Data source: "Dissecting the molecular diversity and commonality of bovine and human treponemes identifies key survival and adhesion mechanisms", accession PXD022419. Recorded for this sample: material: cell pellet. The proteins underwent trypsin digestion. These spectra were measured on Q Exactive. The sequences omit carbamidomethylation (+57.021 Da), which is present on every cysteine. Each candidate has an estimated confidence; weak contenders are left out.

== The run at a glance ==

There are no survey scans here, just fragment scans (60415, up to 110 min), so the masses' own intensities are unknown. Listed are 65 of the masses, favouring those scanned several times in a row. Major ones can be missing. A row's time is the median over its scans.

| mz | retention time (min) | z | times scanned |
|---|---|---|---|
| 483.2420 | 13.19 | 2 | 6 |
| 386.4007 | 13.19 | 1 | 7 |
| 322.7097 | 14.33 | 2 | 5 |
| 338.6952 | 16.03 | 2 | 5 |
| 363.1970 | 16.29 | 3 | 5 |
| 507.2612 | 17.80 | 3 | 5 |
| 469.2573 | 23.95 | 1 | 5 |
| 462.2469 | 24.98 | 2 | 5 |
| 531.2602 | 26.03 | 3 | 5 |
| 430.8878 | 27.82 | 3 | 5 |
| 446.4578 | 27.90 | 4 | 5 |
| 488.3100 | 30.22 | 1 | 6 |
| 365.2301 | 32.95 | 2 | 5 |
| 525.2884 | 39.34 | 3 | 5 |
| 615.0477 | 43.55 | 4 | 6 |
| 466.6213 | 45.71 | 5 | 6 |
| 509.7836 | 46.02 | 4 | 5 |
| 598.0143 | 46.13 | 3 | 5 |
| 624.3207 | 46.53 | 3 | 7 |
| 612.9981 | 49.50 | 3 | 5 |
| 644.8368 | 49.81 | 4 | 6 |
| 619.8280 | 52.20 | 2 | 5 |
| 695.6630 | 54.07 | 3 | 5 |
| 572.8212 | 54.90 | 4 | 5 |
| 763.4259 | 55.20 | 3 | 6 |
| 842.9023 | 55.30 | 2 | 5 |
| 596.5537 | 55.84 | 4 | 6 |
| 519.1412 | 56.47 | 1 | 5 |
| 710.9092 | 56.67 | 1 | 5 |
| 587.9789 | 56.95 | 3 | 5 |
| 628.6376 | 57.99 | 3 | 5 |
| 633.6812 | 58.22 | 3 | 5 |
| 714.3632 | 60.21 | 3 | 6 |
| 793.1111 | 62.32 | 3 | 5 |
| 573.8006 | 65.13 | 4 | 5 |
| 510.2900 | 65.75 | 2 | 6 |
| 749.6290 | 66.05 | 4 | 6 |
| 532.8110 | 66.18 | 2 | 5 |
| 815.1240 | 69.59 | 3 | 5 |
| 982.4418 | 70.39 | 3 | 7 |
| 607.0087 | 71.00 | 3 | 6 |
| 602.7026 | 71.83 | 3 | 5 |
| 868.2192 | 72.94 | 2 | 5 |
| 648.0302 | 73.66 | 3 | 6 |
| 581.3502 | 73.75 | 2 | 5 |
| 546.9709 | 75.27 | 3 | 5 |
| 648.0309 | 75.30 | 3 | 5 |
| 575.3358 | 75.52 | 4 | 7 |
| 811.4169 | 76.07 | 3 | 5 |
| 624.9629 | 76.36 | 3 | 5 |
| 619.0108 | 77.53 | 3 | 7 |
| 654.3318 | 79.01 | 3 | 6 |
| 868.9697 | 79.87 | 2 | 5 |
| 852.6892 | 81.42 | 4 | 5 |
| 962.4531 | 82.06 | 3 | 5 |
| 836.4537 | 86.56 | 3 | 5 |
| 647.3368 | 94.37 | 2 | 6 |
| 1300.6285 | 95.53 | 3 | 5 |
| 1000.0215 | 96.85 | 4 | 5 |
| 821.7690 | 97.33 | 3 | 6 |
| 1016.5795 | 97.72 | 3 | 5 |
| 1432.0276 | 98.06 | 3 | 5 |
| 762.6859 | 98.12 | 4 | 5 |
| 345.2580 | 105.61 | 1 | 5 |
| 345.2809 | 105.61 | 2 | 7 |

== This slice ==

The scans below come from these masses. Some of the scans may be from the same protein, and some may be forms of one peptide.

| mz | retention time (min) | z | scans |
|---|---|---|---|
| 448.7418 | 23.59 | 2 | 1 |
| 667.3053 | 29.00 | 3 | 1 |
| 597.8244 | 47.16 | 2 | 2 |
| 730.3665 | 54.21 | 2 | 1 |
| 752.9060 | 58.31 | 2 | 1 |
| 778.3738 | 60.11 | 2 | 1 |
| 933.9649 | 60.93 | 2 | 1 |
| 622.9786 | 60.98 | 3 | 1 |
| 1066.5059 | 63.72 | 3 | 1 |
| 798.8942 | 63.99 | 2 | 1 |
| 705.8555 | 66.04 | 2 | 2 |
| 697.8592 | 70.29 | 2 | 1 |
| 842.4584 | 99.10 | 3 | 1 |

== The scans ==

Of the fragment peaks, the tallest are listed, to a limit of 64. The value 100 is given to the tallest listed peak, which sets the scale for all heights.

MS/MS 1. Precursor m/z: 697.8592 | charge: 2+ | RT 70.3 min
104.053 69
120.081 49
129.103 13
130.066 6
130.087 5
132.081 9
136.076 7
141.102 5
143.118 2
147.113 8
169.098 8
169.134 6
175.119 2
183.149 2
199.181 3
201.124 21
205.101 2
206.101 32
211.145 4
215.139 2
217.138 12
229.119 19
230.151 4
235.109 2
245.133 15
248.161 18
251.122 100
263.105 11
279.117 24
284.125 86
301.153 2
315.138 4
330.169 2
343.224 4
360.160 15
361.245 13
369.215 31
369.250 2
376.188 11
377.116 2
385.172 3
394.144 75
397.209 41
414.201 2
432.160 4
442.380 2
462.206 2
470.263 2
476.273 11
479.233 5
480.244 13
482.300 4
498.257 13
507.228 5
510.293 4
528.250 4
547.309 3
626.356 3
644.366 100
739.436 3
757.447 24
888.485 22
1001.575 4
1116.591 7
Candidates: {"MFDIMLPADITK": 0.99}
Peak annotations:
ion	m/z
imm M	104.053
imm F	120.081
y1-H2O+	129.103
y1-NH3+	130.087
int(PA-CO)	141.102
y1+	147.113
int(PA)	169.098
int(LP-CO)	183.149
int(DI-CO)	201.124
int(LP)	211.145
int(IT)	215.139
int(IM-CO)	217.138
int(DI)	229.119
y2-H2O+	230.151
int(FD-CO)	235.109
int(IM)	245.133
y2+	248.161
a2+	251.122
int(FD)	263.105
b2+	279.117
int(PAD)	284.125
int(DIT)	330.169
int(DIM)	360.160
y3+	361.245
int(FDI)	376.188
b3+	394.144
int(LPAD)	397.209
y4+	476.273
a4+	479.233
int(PADIT)	498.257
b4+	507.228
y5+	547.309
y6-H2O+	626.356
y6+	644.366
y7-H2O+	739.436
y7+	757.447
y8+	888.485
y9+	1001.575
y10+	1116.591

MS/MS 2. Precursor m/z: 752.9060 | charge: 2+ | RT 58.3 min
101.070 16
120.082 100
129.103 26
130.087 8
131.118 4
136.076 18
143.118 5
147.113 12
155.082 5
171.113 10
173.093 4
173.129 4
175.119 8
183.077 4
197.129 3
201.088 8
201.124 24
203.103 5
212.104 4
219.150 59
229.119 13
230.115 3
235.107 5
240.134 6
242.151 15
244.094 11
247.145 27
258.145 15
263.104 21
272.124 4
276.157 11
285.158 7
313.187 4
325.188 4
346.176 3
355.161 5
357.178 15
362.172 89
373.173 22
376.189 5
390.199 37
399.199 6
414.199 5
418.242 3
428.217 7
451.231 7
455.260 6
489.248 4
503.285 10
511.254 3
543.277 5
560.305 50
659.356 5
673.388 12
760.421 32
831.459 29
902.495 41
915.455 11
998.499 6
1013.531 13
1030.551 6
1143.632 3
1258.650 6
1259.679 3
Candidates: {"VFDLQAASIGLNEK": 0.99}
Peak annotations:
ion	m/z
imm Q	101.070
imm F	120.082
y1-H2O+	129.103
y1-NH3+	130.087
int(IG-CO)	143.118
y1+	147.113
int(IG)	171.113
int(SI-CO)	173.129
int(SI)	201.124
int(AAS-H2O)	212.104
a2+	219.150
int(DL)	229.119
int(AAS)	230.115
int(FD-CO)	235.107
int(LQ)	242.151
int(NE)	244.094
b2+	247.145
y2-H2O+	258.145
int(FD)	263.104
y2+	276.157
int(GLN)	285.158
int(LQA)	313.187
int(DLQ)	357.178
b3+	362.172
y3-NH3+	373.173
int(FDL)	376.189
y3+	390.199
int(GLNE)	414.199
int(DLQA)	428.217
y4+	503.285
y5-NH3+	543.277
y5+	560.305
y6+	673.388
y7+	760.421
y8+	831.459
y9+	902.495
y10-NH3+	1013.531
y10+	1030.551
y11+	1143.632

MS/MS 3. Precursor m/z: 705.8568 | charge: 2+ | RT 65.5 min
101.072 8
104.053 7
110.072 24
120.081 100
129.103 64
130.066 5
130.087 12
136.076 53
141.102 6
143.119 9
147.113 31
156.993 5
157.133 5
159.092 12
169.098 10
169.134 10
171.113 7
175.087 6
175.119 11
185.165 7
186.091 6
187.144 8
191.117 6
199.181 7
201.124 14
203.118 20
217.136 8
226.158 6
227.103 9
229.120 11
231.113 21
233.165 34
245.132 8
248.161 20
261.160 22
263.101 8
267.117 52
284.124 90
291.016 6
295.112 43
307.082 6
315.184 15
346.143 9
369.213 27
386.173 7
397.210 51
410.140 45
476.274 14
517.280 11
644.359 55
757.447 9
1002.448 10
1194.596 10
Against scan 1, this peptide measures about 16.00 Da heavier. The peaks in common include that scan's y1+, y2+, y4+, y6+ and y7+. Moved by the same mass: scan 1's b2+ to 295.112, b3+ to 410.140.
Candidates: {"M[Oxidation]FDIMLPADITK": 0.99}
Peak annotations:
ion	m/z
imm M	104.053
imm F	120.081
y1-H2O+	129.103
y1-NH3+	130.087
y1+	147.113
b2-CH4SO+	231.113
y2+	248.161
a2+	267.117
int(PAD)	284.124
b2+	295.112
b3-CH4SO+	346.143
int(LPAD)	397.210
b3+	410.140
y4+	476.274
y6+	644.359
y7+	757.447

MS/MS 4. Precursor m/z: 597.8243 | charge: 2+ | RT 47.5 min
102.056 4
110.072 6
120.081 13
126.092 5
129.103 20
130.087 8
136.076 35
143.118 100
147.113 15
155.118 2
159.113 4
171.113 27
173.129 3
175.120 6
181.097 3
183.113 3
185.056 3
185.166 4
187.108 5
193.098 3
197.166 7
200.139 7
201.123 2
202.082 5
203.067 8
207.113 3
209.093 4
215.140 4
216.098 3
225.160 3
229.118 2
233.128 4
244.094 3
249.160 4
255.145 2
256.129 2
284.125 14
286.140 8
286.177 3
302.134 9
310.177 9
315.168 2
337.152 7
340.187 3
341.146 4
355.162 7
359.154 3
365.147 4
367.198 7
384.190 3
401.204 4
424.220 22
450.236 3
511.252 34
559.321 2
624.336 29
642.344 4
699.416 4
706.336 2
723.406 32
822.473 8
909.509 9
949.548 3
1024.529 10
Candidates: {"GIDSVVLSGGYK": 0.99}
Peak annotations:
ion	m/z
y1-H2O+	129.103
y1-NH3+	130.087
imm Y	136.076
a2+	143.118
y1+	147.113
int(SV-CO)	159.113
b2+	171.113
int(LS-CO)	173.129
int(LS-H2O)	183.113
int(DS-H2O)	185.056
int(SV)	187.108
int(LS)	201.123
int(SGG)	202.082
int(DS)	203.067
int(ID)	229.118
int(DSV-H2O)	284.125
b3+	286.140
int(SVV)	286.177
int(DSV)	302.134
y2+	310.177
int(LSGG)	315.168
b4-H2O+	355.162
int(SGGY)	365.147
y3+	367.198
int(DSVV)	401.204
y4+	424.220
y5+	511.252
y6+	624.336
y7+	723.406
y8+	822.473
y9+	909.509
y10+	1024.529

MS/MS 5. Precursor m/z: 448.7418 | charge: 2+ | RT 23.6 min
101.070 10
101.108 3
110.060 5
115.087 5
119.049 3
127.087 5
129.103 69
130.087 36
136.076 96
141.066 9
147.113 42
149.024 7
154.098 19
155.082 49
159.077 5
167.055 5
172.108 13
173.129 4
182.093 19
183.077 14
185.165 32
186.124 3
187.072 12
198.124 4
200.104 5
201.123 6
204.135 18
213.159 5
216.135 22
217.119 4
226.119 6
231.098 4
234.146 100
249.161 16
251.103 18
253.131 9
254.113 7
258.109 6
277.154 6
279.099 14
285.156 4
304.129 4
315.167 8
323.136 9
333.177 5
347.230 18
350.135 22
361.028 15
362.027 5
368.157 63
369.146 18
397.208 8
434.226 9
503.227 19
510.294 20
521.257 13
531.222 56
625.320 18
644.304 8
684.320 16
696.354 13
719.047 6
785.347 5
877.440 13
Candidates: {"VLYSTEGK": 0.99}
Peak annotations:
ion	m/z
imm K	101.108
y1-H2O+	129.103
y1-NH3+	130.087
imm Y	136.076
y1+	147.113
a2+	185.165
y2-H2O+	186.124
y2+	204.135
b2+	213.159
y3-H2O+	315.167
y3+	333.177
y4+	434.226
y5+	521.257
y6+	684.320
Looks chimeric with: QAADYISK (2+), giving b2+ 200.104, y2+ 234.146, y3+ 347.230, y4+ 510.294, y5+ 625.320, y6+ 696.354

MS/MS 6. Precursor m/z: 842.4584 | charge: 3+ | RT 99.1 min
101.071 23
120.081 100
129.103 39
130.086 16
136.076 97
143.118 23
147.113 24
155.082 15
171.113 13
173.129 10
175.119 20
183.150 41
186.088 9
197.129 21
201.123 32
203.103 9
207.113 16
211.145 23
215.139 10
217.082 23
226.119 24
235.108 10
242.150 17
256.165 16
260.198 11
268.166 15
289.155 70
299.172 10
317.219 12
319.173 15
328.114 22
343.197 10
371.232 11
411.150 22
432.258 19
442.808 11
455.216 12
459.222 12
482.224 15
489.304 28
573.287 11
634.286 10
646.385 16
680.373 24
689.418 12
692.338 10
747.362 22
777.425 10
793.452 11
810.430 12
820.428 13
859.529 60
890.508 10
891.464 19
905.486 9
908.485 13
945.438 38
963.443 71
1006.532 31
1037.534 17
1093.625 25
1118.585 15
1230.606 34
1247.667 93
Candidates: {"DGADKFIDTIATAIYAGLSITQLK": 0.90}
Peak annotations:
ion	m/z
imm Q	101.071
imm F	120.081
y1-H2O+	129.103
y1-NH3+	130.086
imm Y	136.076
y1+	147.113
b5-H2O++	235.108
int(AGL)	242.150
y2+	260.198
int(ITQ)	343.197
y3-NH3+	371.232
b9++	482.224
y4+	489.304
b6+	634.286
y6+	689.418
b7+	747.362
y8+	859.529
b9-H2O+	945.438
b9+	963.443
y10+	1093.625
b12-H2O+	1230.606

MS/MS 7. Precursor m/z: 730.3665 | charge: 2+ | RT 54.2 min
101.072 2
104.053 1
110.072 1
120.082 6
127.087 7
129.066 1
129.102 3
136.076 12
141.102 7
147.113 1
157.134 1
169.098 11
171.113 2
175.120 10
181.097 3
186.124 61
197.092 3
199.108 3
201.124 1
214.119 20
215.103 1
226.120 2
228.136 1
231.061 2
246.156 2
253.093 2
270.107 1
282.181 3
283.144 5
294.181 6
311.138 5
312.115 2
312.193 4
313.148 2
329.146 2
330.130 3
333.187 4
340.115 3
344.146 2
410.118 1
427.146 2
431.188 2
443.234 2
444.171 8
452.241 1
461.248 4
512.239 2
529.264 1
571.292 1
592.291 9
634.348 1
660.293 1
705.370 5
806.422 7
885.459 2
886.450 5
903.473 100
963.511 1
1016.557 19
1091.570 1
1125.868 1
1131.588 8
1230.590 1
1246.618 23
Candidates: {"NVDDLPTLMQSAR": 0.99}
Peak annotations:
ion	m/z
imm Q	101.072
imm M	104.053
int(PT-CO)	171.113
y1+	175.120
int(PT-H2O)	181.097
a2+	186.124
b2-NH3+	197.092
int(PT)	199.108
b2+	214.119
int(VD)	215.103
int(DD)	231.061
y2+	246.156
int(LPT-H2O)	294.181
b3-H2O+	311.138
b3-NH3+	312.115
int(LPT)	312.193
b3+	329.146
int(VDD)	330.130
y3+	333.187
int(DDL)	344.146
b4-NH3+	427.146
y4-H2O+	443.234
b4+	444.171
y8++	452.241
y4+	461.248
int(PTLMQ)	571.292
y5+	592.291
y6+	705.370
y7+	806.422
y8-H2O+	885.459
y8-NH3+	886.450
y8+	903.473
y9+	1016.557
y10+	1131.588
y11+	1246.618

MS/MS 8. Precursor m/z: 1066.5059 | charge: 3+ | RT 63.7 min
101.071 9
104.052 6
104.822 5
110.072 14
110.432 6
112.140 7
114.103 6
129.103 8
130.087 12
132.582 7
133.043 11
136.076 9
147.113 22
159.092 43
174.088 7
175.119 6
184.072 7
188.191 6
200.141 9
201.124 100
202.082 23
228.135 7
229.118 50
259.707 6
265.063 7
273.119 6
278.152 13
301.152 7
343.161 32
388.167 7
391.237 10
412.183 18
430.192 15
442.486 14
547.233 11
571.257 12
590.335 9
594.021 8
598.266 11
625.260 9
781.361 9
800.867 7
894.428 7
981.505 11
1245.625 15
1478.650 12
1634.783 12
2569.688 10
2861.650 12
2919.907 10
Candidates: {"DINSWCSTTGNTLIGVHEDSGVYTAQIMK": 0.90}
Peak annotations:
ion	m/z
imm Q	101.071
imm M	104.052
imm H	110.072
y1-H2O+	129.103
y1-NH3+	130.087
imm C(cam)	133.043
imm Y	136.076
y1+	147.113
imm W	159.092
int(NS-CO)	174.088
int(NS-H2O)	184.072
int(IN-CO)	200.141
a2+	201.124
int(NS)	202.082
int(IN)	228.135
b2+	229.118
int(TGN)	273.119
y2+	278.152
int(TAQ)	301.152
b3+	343.161
y3+	391.237
b4-H2O+	412.183
b4+	430.192
y5+	590.335
b5-H2O+	598.266
y18++	981.505
y15+	1634.783

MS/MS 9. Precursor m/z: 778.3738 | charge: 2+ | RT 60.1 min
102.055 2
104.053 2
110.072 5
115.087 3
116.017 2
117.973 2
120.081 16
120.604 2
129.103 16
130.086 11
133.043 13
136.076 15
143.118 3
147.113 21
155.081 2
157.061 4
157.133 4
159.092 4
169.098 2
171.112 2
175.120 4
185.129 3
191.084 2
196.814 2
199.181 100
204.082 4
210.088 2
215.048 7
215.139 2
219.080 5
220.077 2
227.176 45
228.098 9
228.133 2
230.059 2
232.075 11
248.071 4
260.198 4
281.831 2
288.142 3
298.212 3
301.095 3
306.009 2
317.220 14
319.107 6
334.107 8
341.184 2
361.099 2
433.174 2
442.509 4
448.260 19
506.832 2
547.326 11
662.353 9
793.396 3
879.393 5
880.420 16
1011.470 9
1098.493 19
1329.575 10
Candidates: {"LIACSMSMDVMGIK": 0.99}
Peak annotations:
ion	m/z
imm M	104.053
y1-H2O+	129.103
y1-NH3+	130.086
imm C(cam)	133.043
int(GI-CO)	143.118
y1+	147.113
int(IA-CO)	157.133
int(GI)	171.112
int(IA)	185.129
int(SM-CO)	191.084
a2+	199.181
int(AC-CO)	204.082
int(SM)	219.080
int(CS-CO)	220.077
b2+	227.176
int(CS-H2O)	230.059
int(AC)	232.075
int(CS)	248.071
y2+	260.198
b3+	298.212
int(ACS-H2O)	301.095
y3+	317.220
int(ACS)	319.107
int(SMD)	334.107
int(SMDV)	433.174
y4+	448.260
y5+	547.326
y6+	662.353
y7+	793.396
y8+	880.420
y9+	1011.470
y10+	1098.493
y12+	1329.575

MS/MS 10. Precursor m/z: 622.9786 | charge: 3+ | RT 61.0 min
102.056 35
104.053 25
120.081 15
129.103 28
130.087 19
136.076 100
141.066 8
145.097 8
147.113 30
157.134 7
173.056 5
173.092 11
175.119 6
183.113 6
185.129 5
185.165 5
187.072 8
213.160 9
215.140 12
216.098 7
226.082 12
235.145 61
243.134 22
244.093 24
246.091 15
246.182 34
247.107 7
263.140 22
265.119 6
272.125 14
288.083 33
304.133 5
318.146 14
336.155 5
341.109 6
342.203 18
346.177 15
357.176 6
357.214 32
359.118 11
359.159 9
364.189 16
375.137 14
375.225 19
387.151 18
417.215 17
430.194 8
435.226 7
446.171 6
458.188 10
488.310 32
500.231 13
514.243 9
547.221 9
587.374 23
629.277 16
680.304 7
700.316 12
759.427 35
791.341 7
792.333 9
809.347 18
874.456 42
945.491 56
Candidates: {"VYTAMNELADGDVLEVK": 0.99}
Peak annotations:
ion	m/z
imm E	102.056
imm M	104.053
y1-H2O+	129.103
y1-NH3+	130.087
imm Y	136.076
int(TA-CO)	145.097
y1+	147.113
int(LA-CO)	157.134
int(DG)	173.056
int(TA)	173.092
int(LA)	185.129
int(VL-CO)	185.165
int(AD)	187.072
int(VL)	213.160
int(EL-CO)	215.140
int(NE-CO)	216.098
int(NE-H2O)	226.082
a2+	235.145
int(EL)	243.134
int(NE)	244.093
int(MN)	246.091
y2+	246.182
int(YT-H2O)	247.107
b2+	263.140
int(YT)	265.119
int(GDV)	272.125
int(DGD)	288.083
int(TAM)	304.133
int(YTA-H2O)	318.146
int(YTA)	336.155
int(VLE)	342.203
b3-H2O+	346.177
int(NEL)	357.176
y3-H2O+	357.214
int(ADGD)	359.118
b3+	364.189
int(MNE)	375.137
y3+	375.225
int(DGDV)	387.151
b4-H2O+	417.215
b4+	435.226
int(AMNE)	446.171
y4+	488.310
y5+	587.374
b6+	680.304
y7+	759.427
b7-H2O+	791.341
b7-NH3+	792.333
b7+	809.347
y8+	874.456
y9+	945.491

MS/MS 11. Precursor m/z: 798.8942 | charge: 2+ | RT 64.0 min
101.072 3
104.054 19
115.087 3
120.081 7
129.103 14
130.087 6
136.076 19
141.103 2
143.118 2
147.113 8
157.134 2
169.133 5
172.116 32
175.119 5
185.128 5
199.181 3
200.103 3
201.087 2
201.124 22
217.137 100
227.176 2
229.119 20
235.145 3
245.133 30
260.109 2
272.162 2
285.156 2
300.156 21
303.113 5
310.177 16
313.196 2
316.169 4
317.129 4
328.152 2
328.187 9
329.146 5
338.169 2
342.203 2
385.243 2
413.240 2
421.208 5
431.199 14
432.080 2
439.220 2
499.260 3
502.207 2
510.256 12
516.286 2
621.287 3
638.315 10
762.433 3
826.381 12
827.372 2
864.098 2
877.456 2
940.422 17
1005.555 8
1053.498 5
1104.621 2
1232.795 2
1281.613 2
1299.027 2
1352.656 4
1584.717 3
Candidates: {"MIADLLNGMQAEYK": 0.99}
Peak annotations:
ion	m/z
imm Q	101.072
imm M	104.054
y1-H2O+	129.103
y1-NH3+	130.087
imm Y	136.076
y1+	147.113
int(IA-CO)	157.134
int(IA)	185.128
int(LL-CO)	199.181
int(QA)	200.103
int(AE)	201.087
int(DL-CO)	201.124
a2+	217.137
int(LL)	227.176
int(DL)	229.119
b2+	245.133
int(MQ)	260.109
int(LNG)	285.156
int(IAD)	300.156
int(NGM)	303.113
y2+	310.177
b3+	316.169
int(GMQ)	317.129
int(QAE)	329.146
int(DLL)	342.203
int(IADL)	413.240
y3-H2O+	421.208
b4+	431.199
y3+	439.220
y4+	510.256
y5-NH3+	621.287
y5+	638.315
y7+	826.381
y8+	940.422
y9+	1053.498
y11+	1281.613
y12+	1352.656

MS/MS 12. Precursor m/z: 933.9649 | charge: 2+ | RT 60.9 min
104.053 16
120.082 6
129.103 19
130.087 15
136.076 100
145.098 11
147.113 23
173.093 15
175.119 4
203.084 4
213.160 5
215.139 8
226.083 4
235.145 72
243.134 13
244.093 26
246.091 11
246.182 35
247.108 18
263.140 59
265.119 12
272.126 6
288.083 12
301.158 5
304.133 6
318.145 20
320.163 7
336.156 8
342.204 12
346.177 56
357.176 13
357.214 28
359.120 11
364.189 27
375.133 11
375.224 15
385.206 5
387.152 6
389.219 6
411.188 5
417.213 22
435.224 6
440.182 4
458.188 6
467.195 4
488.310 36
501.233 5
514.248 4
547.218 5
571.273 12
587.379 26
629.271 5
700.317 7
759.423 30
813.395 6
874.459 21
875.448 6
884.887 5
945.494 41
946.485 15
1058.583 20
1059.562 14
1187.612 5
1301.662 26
The same neutral mass as scan 10, in a different charge state and at about the same time. Shared peaks include that scan's y1+, y2+, y3+, y4+, y5+, y7+, y8+ and y9+.
Candidates: {"VYTAMNELADGDVLEVK": 0.99}
Peak annotations:
ion	m/z
imm M	104.053
y1-H2O+	129.103
y1-NH3+	130.087
imm Y	136.076
int(TA-CO)	145.098
y1+	147.113
int(TA)	173.093
int(AM)	203.084
int(VL)	213.160
int(EL-CO)	215.139
int(NE-H2O)	226.083
a2+	235.145
int(EL)	243.134
int(NE)	244.093
int(MN)	246.091
y2+	246.182
int(YT-H2O)	247.108
b2+	263.140
int(YT)	265.119
int(GDV)	272.126
int(DGD)	288.083
int(TAM)	304.133
int(YTA-H2O)	318.145
int(YTA)	336.156
int(VLE)	342.204
b3-H2O+	346.177
int(NEL)	357.176
y3-H2O+	357.214
int(ADGD)	359.120
b3+	364.189
int(MNE)	375.133
y3+	375.224
int(GDVL)	385.206
int(DGDV)	387.152
b4-H2O+	417.213
b4+	435.224
int(YTAM)	467.195
y4+	488.310
y5+	587.379
y7+	759.423
y8+	874.459
y9+	945.494
y10+	1058.583
y11+	1187.612
y12+	1301.662

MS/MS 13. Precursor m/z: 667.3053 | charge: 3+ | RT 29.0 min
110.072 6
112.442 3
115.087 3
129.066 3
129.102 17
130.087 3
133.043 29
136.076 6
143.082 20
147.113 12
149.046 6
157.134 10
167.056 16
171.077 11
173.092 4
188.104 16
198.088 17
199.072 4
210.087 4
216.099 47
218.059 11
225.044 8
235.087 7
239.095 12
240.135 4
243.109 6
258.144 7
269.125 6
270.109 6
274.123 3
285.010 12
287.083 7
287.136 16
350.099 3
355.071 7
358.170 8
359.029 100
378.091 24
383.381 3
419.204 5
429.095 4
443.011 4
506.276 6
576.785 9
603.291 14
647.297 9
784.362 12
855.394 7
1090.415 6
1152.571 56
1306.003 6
Candidates: {"NTAAICGCPLSAHNQEEK": 0.90}
Peak annotations:
ion	m/z
imm H	110.072
y1-H2O+	129.102
y1-NH3+	130.087
imm C(cam)	133.043
y1+	147.113
a2+	188.104
b2-H2O+	198.088
b2-NH3+	199.072
b2+	216.099
y2-H2O+	258.144
b3-H2O+	269.125
b3-NH3+	270.109
b3+	287.136
b4+	358.170
int(CGC)	378.091
y7-H2O++	419.204
int(PLSAH)	506.276
y10++	576.785
y5+	647.297
y6+	784.362
y7+	855.394
y10+	1152.571

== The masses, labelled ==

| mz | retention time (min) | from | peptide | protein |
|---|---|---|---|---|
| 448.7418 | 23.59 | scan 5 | VLYSTEGK | Pyridine nucleotide-disulfide oxidoreductase (A0A0B7GSM5) |
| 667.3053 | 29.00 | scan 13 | NTAAICGCPLSAHNQEEK | Pyridine nucleotide-disulfide oxidoreductase (A0A0B7GSM5) |
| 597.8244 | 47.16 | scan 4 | GIDSVVLSGGYK | Pyridine nucleotide-disulfide oxidoreductase (A0A0B7GSM5) |
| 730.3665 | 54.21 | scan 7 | NVDDLPTLMQSAR | Pyridine nucleotide-disulfide oxidoreductase (A0A0B7GSM5) |
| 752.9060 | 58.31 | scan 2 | VFDLQAASIGLNEK | Pyridine nucleotide-disulfide oxidoreductase (A0A0B7GSM5) |
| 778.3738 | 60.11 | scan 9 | LIACSMSMDVMGIK | Pyridine nucleotide-disulfide oxidoreductase (A0A0B7GSM5) |
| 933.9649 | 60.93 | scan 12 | VYTAMNELADGDVLEVK | Pyridine nucleotide-disulfide oxidoreductase (A0A0B7GSM5) |
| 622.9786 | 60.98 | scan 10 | VYTAMNELADGDVLEVK | Pyridine nucleotide-disulfide oxidoreductase (A0A0B7GSM5) |
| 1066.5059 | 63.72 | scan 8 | DINSWCSTTGNTLIGVHEDSGVYTAQIMK | Pyridine nucleotide-disulfide oxidoreductase (A0A0B7GSM5) |
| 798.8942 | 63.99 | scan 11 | MIADLLNGMQAEYK | Pyridine nucleotide-disulfide oxidoreductase (A0A0B7GSM5) |
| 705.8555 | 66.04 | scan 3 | M[Oxidation]FDIMLPADITK | Pyridine nucleotide-disulfide oxidoreductase (A0A0B7GSM5) |
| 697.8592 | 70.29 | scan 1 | MFDIMLPADITK | Pyridine nucleotide-disulfide oxidoreductase (A0A0B7GSM5) |
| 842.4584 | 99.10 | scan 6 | DGADKFIDTIATAIYAGLSITQLK | Pyridine nucleotide-disulfide oxidoreductase (A0A0B7GSM5) |

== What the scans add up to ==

- Scans 1, 2, 3, 4, 5, 6, 7, 8, 9, 10, 11, 12 and 13: 11 peptides of Pyridine nucleotide-disulfide oxidoreductase (FUT82_17000, A0A0B7GSM5, Treponema phagedenis). These scans cover residues 308-321, 331-344, 374-381, 391-414, 522-533, 544-561, 587-603, 612-640, 713-724, 748-760 and 766-779 of its 808 residues.